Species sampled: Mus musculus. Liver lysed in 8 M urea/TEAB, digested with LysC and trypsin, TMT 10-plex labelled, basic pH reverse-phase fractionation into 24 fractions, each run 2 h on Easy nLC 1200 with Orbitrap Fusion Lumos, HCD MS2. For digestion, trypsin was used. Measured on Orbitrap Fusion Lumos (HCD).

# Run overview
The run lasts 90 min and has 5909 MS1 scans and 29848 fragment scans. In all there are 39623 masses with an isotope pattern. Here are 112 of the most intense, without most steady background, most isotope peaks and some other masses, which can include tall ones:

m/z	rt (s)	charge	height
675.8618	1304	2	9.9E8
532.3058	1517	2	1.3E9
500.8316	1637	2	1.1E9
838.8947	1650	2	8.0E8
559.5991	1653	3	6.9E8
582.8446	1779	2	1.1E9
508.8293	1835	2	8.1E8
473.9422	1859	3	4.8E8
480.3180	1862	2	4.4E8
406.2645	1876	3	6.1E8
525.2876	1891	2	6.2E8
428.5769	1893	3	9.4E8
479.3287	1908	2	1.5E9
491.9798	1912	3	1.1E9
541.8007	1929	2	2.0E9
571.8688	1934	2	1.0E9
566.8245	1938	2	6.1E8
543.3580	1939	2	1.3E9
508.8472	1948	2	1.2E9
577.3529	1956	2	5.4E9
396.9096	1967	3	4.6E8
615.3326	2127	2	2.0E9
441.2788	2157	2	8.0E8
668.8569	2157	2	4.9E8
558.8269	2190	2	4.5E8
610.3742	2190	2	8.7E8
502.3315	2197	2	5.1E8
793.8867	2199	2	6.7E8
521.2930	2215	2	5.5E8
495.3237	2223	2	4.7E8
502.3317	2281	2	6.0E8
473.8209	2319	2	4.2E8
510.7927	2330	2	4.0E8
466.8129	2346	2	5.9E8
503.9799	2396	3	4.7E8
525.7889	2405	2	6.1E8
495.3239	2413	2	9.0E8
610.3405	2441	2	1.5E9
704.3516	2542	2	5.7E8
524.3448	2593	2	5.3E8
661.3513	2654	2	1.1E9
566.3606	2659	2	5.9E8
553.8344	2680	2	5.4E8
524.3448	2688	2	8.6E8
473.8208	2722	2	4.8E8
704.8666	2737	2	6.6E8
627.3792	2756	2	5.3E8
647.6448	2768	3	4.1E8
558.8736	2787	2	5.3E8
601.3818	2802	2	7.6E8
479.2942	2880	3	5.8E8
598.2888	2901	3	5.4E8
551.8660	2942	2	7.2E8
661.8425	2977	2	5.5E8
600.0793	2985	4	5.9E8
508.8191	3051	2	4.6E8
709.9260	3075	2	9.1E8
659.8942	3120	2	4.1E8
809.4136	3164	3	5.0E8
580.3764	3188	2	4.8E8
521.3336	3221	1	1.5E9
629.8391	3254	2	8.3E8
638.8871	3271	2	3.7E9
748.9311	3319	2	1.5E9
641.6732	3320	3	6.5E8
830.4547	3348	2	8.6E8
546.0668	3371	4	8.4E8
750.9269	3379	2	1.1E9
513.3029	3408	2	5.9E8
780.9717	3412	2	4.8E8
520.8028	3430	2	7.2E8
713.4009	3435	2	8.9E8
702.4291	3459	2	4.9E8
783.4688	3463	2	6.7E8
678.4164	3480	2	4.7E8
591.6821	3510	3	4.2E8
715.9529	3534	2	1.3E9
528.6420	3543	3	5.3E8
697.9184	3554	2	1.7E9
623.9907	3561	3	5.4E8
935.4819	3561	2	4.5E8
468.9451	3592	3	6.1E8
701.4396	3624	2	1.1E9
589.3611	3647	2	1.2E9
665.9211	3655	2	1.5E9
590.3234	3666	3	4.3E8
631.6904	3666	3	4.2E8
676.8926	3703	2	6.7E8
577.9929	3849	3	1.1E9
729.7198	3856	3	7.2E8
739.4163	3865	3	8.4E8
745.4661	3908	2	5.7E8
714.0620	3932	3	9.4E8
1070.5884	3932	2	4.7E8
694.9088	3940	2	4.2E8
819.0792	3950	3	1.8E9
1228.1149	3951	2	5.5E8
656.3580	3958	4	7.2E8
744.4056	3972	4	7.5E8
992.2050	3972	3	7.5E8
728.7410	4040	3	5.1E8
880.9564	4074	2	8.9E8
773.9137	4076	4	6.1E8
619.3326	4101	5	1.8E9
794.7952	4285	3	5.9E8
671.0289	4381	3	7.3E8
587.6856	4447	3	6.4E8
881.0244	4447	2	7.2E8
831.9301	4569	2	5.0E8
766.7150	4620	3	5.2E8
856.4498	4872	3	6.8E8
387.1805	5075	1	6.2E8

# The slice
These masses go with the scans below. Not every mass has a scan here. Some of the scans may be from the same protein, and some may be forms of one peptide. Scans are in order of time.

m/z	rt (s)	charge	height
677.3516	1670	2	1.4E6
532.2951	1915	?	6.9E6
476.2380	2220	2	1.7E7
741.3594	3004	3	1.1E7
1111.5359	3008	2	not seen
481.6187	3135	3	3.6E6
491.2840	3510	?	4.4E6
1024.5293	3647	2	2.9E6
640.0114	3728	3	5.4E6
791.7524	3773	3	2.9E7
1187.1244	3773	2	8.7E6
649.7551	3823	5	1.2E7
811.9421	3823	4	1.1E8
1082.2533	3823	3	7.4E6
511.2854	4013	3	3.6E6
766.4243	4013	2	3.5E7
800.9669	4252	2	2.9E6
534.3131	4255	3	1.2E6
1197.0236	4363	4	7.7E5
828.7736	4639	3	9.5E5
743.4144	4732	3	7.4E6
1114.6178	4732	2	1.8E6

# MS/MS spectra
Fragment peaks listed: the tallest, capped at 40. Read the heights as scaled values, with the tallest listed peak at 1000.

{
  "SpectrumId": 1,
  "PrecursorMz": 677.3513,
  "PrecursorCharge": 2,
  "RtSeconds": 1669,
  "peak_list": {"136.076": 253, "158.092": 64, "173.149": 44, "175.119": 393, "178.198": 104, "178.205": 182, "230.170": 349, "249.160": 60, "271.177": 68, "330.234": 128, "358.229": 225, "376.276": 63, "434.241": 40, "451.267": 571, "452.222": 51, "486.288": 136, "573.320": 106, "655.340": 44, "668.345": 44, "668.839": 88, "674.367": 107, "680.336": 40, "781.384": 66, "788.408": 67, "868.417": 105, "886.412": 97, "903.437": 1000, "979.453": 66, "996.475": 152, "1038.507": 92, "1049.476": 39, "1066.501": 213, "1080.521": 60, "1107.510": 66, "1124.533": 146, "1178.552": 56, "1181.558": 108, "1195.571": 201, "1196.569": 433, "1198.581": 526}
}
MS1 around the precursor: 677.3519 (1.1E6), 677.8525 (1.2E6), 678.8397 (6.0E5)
Shortlist:
1) (+229.16)-QQSTNDYIR (confident, 99%)
From: CKLF-like MARVEL transmembrane domain-containing protein 4 (Cmtm4, Q8CJ61)
Fragment assignments: b6 = 903.437, y3 = 451.267, y1 = 175.119, whole tag = 230.170, imm. Y = 136.076, b1 = 358.229, b7 = 1066.501, y8 = 996.475, b2 = 486.288, a1 = 330.234, b4 = 674.367, b3 = 573.320, y7 = 868.417, b6-17 = 886.412, a7 = 1038.507, p-17^2+ = 668.839, y2-17 = 271.177, b5 = 788.408, y6 = 781.384, y8-17 = 979.453, y1-17 = 158.092, p-18^2+ = 668.345, y5 = 680.336, y3-17 = 434.241, b7-17 = 1049.476

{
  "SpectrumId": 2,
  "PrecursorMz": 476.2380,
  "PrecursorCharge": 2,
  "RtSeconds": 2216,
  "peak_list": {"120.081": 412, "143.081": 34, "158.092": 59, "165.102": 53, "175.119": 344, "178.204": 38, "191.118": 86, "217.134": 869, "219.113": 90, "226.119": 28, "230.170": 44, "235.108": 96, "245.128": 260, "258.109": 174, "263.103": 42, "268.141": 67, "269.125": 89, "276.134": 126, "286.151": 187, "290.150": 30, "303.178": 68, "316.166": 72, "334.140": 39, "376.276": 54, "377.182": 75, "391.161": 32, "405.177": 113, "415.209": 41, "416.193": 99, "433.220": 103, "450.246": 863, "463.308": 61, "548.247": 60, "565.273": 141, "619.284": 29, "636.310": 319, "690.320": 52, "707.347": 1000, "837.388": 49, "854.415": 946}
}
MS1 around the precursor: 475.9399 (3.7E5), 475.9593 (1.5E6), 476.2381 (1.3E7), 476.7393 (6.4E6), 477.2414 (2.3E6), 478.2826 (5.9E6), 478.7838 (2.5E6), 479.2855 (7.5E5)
Shortlist: no peptide assigned

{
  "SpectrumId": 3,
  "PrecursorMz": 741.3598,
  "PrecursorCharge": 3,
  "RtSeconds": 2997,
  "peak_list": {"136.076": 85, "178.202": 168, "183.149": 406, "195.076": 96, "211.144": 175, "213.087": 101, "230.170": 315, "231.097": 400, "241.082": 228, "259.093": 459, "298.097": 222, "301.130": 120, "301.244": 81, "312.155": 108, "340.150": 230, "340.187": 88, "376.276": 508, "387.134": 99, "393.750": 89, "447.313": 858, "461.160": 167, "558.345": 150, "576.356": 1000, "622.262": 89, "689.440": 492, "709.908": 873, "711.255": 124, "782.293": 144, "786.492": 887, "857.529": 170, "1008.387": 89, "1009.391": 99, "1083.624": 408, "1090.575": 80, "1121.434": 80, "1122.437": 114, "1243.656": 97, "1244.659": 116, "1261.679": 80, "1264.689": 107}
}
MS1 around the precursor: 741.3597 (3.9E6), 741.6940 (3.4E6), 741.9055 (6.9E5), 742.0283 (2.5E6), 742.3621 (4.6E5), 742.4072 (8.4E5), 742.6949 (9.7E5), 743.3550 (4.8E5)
Shortlist:
1) EEVASYYHC(+57.02)PEAPLEAK(+229.16) (confident, 99%)
From: Tyrosine aminotransferase (Tat, Q8QZR1)
Fragment assignments: y3 = 576.356, y5 = 786.492, y2 = 447.313, y1 = 376.276, y4 = 689.440, b2 = 259.093, y8 = 1083.624, internal-PL-28 = 183.149, a2 = 231.097, whole tag = 230.170, b3-18 = 340.150, b2-18 = 241.082, internal-HC(+57.02) = 298.097, internal-PL = 211.144, y6 = 857.529, internal-YHC(+57.02) = 461.160, y3-18 = 558.345, internal-YH = 301.130, y9 iso1 = 1244.659, internal-C(+57.02)PE = 387.134, y9 = 1243.656, y5^2+ = 393.750, internal-PLE = 340.187, imm. Y = 136.076, b9-18 = 1121.434

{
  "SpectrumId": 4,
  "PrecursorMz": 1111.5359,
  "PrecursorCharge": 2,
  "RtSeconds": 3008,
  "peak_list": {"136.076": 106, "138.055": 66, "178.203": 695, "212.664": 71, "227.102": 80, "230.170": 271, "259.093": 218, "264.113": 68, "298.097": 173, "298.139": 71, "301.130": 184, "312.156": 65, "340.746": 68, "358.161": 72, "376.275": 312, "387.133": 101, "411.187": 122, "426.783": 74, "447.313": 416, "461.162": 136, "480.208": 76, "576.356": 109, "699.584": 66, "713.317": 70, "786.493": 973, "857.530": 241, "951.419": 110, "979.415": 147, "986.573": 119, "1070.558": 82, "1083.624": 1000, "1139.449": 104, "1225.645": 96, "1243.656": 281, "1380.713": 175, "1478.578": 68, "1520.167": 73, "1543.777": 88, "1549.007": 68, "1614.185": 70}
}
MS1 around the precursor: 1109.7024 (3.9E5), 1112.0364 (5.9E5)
The same neutral mass as scan 3, in a different charge state and at about the same time. Recurring here: scan 3's b2, y1, y2, y3, y5, y6, y8 and y9.
Shortlist:
1) EEVASYYHC(+57.02)PEAPLEAK(+229.16) (confident, 99%)
From: Tyrosine aminotransferase (Tat, Q8QZR1)
Fragment assignments: y8 = 1083.624, y5 = 786.493, y2 = 447.313, y1 = 376.275, y9 = 1243.656, whole tag = 230.170, y6 = 857.530, b2 = 259.093, internal-YH = 301.130, y10 = 1380.713, internal-HC(+57.02) = 298.097, b8 = 979.415, internal-YHC(+57.02) = 461.162, b4-18 = 411.187, y7 = 986.573, a8 = 951.419, y3 = 576.356, imm. Y = 136.076, b9 = 1139.449, internal-C(+57.02)PE = 387.133, y9-18 = 1225.645, y11 = 1543.777, internal-PE = 227.102, b3 = 358.161, internal-PEA = 298.139

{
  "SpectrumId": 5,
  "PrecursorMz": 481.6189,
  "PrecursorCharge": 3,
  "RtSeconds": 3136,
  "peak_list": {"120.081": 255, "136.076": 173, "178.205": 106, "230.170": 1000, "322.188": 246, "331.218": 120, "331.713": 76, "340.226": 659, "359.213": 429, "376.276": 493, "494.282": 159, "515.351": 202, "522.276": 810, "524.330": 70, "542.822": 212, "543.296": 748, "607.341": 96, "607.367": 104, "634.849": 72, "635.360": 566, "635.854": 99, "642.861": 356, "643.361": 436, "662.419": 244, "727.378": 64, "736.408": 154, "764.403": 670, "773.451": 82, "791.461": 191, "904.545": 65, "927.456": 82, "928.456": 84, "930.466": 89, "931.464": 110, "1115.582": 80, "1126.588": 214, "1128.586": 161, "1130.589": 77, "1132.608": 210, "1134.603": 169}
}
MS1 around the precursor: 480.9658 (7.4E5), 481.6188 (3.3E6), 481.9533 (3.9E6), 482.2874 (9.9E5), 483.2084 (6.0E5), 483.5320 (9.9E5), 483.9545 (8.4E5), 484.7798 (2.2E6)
Shortlist:
1) (+229.16)-EYLEFRK(+229.16) (confident, 99%)
From: Protein NipSnap homolog 1 (Nipsnap1, O55125)
Fragment assignments: whole tag = 230.170, b2 = 522.276, b4 = 764.403, y3^2+ = 340.226, b3 = 635.360, y1 = 376.276, b1 = 359.213, imm. F = 120.081, y3-17 = 662.419, y6^2+ = 542.822, y2-17 = 515.351, y4-17 = 791.461, imm. Y = 136.076, a2 = 494.282, a4 = 736.408, a1 = 331.218, a3 = 607.367, y3-17^2+ = 331.713, y5-17 = 904.545

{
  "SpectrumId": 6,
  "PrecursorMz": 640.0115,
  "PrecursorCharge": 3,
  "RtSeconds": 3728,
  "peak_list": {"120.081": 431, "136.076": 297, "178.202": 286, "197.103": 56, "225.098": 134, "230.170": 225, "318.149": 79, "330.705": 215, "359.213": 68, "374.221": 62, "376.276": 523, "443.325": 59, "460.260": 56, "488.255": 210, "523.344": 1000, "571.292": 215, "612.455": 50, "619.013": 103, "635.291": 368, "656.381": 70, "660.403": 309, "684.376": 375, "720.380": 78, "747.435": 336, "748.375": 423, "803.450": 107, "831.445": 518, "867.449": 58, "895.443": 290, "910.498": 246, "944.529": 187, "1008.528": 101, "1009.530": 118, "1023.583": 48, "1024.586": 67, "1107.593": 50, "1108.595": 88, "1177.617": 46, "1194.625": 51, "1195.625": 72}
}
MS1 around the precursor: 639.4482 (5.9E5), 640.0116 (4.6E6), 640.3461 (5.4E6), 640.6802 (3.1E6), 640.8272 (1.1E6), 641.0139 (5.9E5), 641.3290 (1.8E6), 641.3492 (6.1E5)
Shortlist:
1) (+229.16)-EEM(+15.99)LFIYSHFK(+229.16) (confident, 99%)
From: Acyl-CoA-binding protein (Dbi, P31786)
Fragment assignments: y2 = 523.344, y1 = 376.276, b5-64 = 831.445, imm. F = 120.081, b4 = 748.375, b4-64 = 684.376, b3 = 635.291, y4 = 747.435, y3 = 660.403, imm. Y = 136.076, b5 = 895.443, y5 = 910.498, whole tag = 230.170, y3^2+ = 330.705, b3-64 = 571.292, b2 = 488.255, b6-64 = 944.529, internal-SH = 225.098, b6 iso1 = 1009.530, b6 = 1008.528, a4 = 720.380, b8-64 iso1 = 1195.625, b1 = 359.213, y4^2+ = 374.221, a5 = 867.449, a2 = 460.260, internal-SH-28 = 197.103, b8-64 = 1194.625, b7-64 = 1107.593, y6 = 1023.583

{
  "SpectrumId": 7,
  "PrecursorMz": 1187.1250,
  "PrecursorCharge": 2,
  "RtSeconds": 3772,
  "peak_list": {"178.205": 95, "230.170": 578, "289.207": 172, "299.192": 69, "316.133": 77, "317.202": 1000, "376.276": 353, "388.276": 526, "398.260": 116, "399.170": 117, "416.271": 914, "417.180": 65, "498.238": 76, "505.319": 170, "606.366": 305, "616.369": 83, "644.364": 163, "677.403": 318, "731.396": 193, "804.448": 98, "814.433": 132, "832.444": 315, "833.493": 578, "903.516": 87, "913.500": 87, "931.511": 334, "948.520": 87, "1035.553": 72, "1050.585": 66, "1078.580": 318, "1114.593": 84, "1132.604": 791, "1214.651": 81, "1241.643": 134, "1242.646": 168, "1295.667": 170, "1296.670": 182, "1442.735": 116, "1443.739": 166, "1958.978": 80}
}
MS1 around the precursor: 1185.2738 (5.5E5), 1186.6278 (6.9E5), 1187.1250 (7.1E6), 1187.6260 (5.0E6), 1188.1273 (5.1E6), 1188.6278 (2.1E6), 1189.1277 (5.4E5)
Shortlist:
1) (+229.16)-SVPMSTVFYPSDGVATEK(+229.16) (confident, 99%)
From: Transketolase (Tkt, P40142)
Fragment assignments: b1 = 317.202, b2 = 416.271, y9 = 1132.604, whole tag = 230.170, y6 = 833.493, a2 = 388.276, y1 = 376.276, b7 = 931.511, y4 = 677.403, b8 = 1078.580, b6 = 832.444, y3 = 606.366, b5 = 731.396, y10 iso1 = 1296.670, a1 = 289.207, y2 = 505.319, y10 = 1295.667, b9 iso1 = 1242.646, y11 iso1 = 1443.739, b4 = 644.364, b9 = 1241.643, b6-18 = 814.433, y11 = 1442.735, b2-18 = 398.260, a6 = 804.448, b7-18 = 913.500, a7 = 903.516, y7 = 948.520, y9-18 = 1114.593, a4 = 616.369, internal-PMS = 316.133, y8 = 1035.553, a8 = 1050.585, internal-PMST = 417.180

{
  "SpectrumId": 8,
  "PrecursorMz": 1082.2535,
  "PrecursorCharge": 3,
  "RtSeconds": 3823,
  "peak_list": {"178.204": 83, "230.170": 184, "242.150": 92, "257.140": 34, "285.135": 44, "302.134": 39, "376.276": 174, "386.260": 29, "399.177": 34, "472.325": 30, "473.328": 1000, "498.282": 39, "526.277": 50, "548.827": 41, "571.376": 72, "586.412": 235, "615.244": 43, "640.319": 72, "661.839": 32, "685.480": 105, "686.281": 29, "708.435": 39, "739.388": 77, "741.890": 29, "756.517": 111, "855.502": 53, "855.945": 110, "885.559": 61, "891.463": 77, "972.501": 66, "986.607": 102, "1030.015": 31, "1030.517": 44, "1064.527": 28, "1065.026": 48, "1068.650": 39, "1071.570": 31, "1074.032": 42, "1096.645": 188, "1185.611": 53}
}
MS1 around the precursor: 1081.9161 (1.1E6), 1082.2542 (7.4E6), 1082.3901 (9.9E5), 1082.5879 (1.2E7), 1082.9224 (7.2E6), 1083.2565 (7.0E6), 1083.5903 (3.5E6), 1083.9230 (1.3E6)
Shortlist:
1) IQFHNVK(+229.16)PEC(+57.02)LDAYNSLTEAVLPK(+229.16) (confident, 99%)
From: Protein NipSnap homolog 1 (Nipsnap1, O55125)
Fragment assignments: y2 = 473.328, y3 = 586.412, b7 = 1096.645, whole tag = 230.170, y1 = 376.276, y5 = 756.517, b12^2+ = 855.945, y4 = 685.480, y7 = 986.607, b2 = 242.150, b13^2+ = 891.463, b6 = 739.388, b5 = 640.319, internal-NVK(+229.16) = 571.376, y6 = 885.559, b4 = 526.277, b16-17^2+ = 1065.026, b15^2+ iso1 = 1030.517, internal-FH = 285.135, internal-PEC(+57.02)LD = 615.244, b7^2+ = 548.827, internal-HNVK(+229.16) = 708.435, a7 = 1068.650, internal-TEA = 302.134, a4 = 498.282, internal-FH-28 = 257.140, internal-FHN = 399.177, b15^2+ = 1030.015, b10^2+ = 741.890, internal-PEC(+57.02)LDA = 686.281, b16-18^2+ = 1064.527

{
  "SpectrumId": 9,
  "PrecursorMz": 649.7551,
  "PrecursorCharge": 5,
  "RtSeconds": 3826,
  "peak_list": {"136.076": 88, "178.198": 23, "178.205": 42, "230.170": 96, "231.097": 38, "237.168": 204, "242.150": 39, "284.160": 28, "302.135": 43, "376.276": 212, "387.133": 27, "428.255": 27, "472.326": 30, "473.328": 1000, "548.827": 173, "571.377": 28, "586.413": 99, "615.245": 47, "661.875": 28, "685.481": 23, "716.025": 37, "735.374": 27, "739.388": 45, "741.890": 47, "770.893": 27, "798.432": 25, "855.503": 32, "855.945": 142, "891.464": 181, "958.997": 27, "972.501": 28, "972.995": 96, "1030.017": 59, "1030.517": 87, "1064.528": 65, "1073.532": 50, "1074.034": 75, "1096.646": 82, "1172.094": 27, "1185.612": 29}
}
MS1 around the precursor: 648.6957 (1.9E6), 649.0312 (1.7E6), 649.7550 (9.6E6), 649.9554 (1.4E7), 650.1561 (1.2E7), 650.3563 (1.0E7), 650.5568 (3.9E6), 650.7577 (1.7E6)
The same neutral mass as scan 8, at another charge and at about the same time. Recurring here: scan 8's b10^2+, b12^2+, b13^2+, b15^2+, y1, y2, y3 and y4.
Shortlist:
1) IQFHNVK(+229.16)PEC(+57.02)LDAYNSLTEAVLPK(+229.16) (confident, 99%)
From: Protein NipSnap homolog 1 (Nipsnap1, O55125)
Fragment assignments: y2 = 473.328, y1 = 376.276, y2^2+ = 237.168, b13^2+ = 891.464, b7^2+ = 548.827, b12^2+ = 855.945, y3 = 586.413, whole tag = 230.170, b14^2+ = 972.995, imm. Y = 136.076, b15^2+ iso1 = 1030.517, b7 = 1096.646, b16^2+ iso1 = 1074.034, b16-18^2+ = 1064.528, b15^2+ = 1030.017, b16^2+ = 1073.532, internal-PEC(+57.02)LD = 615.245, b10^2+ = 741.890, b6 = 739.388, internal-TEA = 302.135, b2 = 242.150, internal-TE = 231.097, b16^3+ = 716.025, internal-NVK(+229.16) = 571.377, b9^2+ = 661.875, b18-17^2+ = 1172.094, internal-PEC(+57.02) = 387.133, b11^2+ = 798.432, y4 = 685.481

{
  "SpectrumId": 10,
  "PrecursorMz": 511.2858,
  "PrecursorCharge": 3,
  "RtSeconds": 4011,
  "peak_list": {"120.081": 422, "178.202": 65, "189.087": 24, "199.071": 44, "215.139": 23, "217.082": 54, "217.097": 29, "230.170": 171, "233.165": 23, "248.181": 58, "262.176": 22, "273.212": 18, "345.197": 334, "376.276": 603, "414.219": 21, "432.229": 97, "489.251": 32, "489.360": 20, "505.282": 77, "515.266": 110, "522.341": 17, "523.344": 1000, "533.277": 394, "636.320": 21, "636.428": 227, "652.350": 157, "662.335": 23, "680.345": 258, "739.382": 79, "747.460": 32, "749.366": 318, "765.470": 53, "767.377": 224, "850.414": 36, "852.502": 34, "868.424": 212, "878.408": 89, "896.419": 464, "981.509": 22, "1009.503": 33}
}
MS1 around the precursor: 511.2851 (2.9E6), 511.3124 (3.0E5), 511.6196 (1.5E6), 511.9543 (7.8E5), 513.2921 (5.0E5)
Shortlist:
1) (+229.16)-N(+0.98)STFSELFK(+229.16) (confident, 99%)
From: Transketolase (Tkt, P40142)
Fragment assignments: y2 = 523.344, y1 = 376.276, b6 = 896.419, imm. F = 120.081, b3 = 533.277, b1 = 345.197, b5-18 = 749.366, b4 = 680.345, y3 = 636.428, b5 = 767.377, a6 = 868.424, whole tag = 230.170, a4 = 652.350, b3-18 = 515.266, b2 = 432.229, b6-18 = 878.408, a5 = 739.382, p-18^3+ = 505.282, internal-SE = 217.082, y4 = 765.470, internal-SE-18 = 199.071, y5 = 852.502, b7 = 1009.503, y4-18 = 747.460, internal-ST = 189.087, b4-18 = 662.335, a7 = 981.509, y2^2+ = 262.176, b2-18 = 414.219

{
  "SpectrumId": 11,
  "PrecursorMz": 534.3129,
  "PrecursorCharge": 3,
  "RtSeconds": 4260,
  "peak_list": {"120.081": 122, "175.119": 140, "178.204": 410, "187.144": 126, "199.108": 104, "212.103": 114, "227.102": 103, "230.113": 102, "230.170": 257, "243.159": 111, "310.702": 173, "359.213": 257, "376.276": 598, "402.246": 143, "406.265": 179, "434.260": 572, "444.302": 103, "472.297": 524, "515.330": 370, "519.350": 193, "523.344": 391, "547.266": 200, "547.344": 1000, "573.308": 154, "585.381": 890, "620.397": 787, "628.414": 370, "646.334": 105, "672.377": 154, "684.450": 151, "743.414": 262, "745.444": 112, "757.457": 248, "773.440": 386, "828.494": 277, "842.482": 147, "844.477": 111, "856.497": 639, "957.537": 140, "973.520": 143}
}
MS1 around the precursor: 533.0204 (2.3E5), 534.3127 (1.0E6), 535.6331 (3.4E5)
Shortlist:
1) (+229.16)-GFLPEAELLNLR (confident, 99%)
From: Transketolase (Tkt, P40142)
Fragment assignments: b3 = 547.344, b2 = 434.260, b5 = 773.440, y5 = 628.414, y4 = 515.330, y7 = 828.494, whole tag = 230.170, y6 = 757.457, a3 = 519.350, a2 = 406.265, y3 = 402.246, b7 = 973.520, y8 = 957.537, y1 = 175.119, imm. F = 120.081, a5 = 745.444, b6 = 844.477

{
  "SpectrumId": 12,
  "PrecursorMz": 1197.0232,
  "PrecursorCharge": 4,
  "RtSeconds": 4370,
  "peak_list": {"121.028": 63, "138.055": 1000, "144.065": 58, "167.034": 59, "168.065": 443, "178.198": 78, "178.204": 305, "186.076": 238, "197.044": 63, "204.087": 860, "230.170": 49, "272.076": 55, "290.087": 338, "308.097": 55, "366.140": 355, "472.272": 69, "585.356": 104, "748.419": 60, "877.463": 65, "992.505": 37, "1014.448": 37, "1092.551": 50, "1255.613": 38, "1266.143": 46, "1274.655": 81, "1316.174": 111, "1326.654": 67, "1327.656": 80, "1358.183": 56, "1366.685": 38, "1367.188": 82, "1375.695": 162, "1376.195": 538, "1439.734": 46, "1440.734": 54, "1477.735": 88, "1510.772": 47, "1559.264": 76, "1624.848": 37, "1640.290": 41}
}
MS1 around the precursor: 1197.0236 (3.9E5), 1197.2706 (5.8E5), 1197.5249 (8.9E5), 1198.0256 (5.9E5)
Shortlist: unassigned

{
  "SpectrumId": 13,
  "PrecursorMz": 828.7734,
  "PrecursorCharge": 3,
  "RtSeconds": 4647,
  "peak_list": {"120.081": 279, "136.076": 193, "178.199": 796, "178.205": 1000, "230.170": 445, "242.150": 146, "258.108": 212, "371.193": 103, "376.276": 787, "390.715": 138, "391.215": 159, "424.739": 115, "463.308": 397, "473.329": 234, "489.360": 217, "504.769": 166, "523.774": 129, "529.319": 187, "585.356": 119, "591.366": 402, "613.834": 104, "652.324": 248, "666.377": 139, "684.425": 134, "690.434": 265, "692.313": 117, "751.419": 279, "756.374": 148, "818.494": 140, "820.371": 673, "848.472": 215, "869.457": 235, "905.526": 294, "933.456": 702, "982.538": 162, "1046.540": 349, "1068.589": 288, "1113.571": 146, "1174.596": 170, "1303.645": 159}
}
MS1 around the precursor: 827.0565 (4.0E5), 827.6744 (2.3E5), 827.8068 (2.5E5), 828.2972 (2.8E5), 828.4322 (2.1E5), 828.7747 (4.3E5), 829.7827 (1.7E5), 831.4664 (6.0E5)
Shortlist:
1) (+229.16)-N(+0.98)M(+15.99)AEQIIQEIYSQVQSK(+229.16) (fairly confident, 95%)
From: Transketolase (Tkt, P40142)
Fragment assignments: y1 = 376.276, b6 = 933.456, b5 = 820.371, whole tag = 230.170, y3 = 591.366, y2 = 463.308, b7 = 1046.540, y6 = 905.526, y7 = 1068.589, y4 = 690.434, b6-64 = 869.457, internal-EQ = 258.108, imm. Y = 136.076, b8 = 1174.596, b7-64 = 982.538, b9 = 1303.645, b5-64 = 756.374, internal-QI = 242.150, y5 = 818.494, b4 = 692.313, internal-EQI = 371.193

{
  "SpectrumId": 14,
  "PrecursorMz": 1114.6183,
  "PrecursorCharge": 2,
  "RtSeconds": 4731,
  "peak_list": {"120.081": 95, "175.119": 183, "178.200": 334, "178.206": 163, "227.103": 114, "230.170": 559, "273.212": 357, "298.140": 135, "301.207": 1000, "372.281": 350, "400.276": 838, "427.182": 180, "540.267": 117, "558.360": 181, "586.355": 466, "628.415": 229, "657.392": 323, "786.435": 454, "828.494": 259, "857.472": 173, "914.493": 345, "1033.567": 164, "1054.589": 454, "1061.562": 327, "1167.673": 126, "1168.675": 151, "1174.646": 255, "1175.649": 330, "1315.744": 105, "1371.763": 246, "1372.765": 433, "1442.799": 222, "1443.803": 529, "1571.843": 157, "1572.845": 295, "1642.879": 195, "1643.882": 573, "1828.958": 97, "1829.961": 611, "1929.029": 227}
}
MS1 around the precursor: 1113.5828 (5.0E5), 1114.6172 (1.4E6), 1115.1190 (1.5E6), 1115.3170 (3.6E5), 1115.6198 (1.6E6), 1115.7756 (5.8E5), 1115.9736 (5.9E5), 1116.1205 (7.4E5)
Against scan 11, this peptide measures about 627.31 Da heavier. The peaks in common include that scan's y1, y5 and y7. Shifted by that mass: that scan's b2 to 1061.562 (b8 here), b3 to 1174.646 (b9 here).
Shortlist:
1) (+229.16)-AVWAEAGFLPEAELLNLR (confident, 99%)
From: Transketolase (Tkt, P40142)
Fragment assignments: b1 = 301.207, b2 = 400.276, whole tag = 230.170, b3 = 586.355, b5 = 786.435, y9 = 1054.589, a1 = 273.212, a2 = 372.281, b7 = 914.493, b9 iso1 = 1175.649, b8 = 1061.562, b4 = 657.392, y14 iso1 = 1572.845, y7 = 828.494, b9 = 1174.646, y12 = 1371.763, y5 = 628.415, y13 = 1442.799, y15 = 1642.879, y1 = 175.119, a3 = 558.360, internal-PEAE = 427.182, b6 = 857.472, a8 = 1033.567, y14 = 1571.843, y10 iso1 = 1168.675, internal-PEA = 298.140, y10 = 1167.673, internal-PEAEL = 540.267, internal-PE = 227.103, y16 = 1828.958, imm. F = 120.081

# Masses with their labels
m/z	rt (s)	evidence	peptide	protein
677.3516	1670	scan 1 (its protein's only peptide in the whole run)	(+229.16)-QQSTNDYIR	Cmtm4 (rests on one peptide)
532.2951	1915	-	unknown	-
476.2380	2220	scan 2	unknown	-
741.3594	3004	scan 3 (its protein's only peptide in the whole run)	EEVASYYHC(+57.02)PEAPLEAK(+229.16)	Tat (rests on one peptide)
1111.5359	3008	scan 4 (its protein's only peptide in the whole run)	EEVASYYHC(+57.02)PEAPLEAK(+229.16)	Tat (rests on one peptide)
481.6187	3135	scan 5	(+229.16)-EYLEFRK(+229.16)	Nipsnap1
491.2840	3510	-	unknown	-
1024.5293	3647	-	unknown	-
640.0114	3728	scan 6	(+229.16)-EEM(+15.99)LFIYSHFK(+229.16)	Dbi
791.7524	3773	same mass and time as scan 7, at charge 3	(+229.16)-SVPMSTVFYPSDGVATEK(+229.16)	Tkt
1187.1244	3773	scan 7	(+229.16)-SVPMSTVFYPSDGVATEK(+229.16)	Tkt
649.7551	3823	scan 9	IQFHNVK(+229.16)PEC(+57.02)LDAYNSLTEAVLPK(+229.16)	Nipsnap1
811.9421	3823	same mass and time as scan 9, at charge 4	IQFHNVK(+229.16)PEC(+57.02)LDAYNSLTEAVLPK(+229.16)	Nipsnap1
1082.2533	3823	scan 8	IQFHNVK(+229.16)PEC(+57.02)LDAYNSLTEAVLPK(+229.16)	Nipsnap1
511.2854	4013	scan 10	(+229.16)-N(+0.98)STFSELFK(+229.16)	Tkt
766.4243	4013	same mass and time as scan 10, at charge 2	(+229.16)-N(+0.98)STFSELFK(+229.16)	Tkt
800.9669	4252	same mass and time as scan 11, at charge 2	(+229.16)-GFLPEAELLNLR	Tkt
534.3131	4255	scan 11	(+229.16)-GFLPEAELLNLR	Tkt
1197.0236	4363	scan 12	unknown	-
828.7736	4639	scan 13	(+229.16)-N(+0.98)M(+15.99)AEQIIQEIYSQVQSK(+229.16)	Tkt
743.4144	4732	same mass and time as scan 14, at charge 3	(+229.16)-AVWAEAGFLPEAELLNLR	Tkt
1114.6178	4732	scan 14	(+229.16)-AVWAEAGFLPEAELLNLR	Tkt

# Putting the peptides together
- Scans 5, 8 and 9: 2 peptides of Protein NipSnap homolog 1 (Nipsnap1, O55125). These scans cover residues 74-97 and 147-153 of its 284 residues.
- Scans 7, 10, 11, 13 and 14: 5 peptides of Transketolase (Tkt, P40142). These scans cover residues 84-101, 265-281, 344-352 and 439-456 of its 623 residues.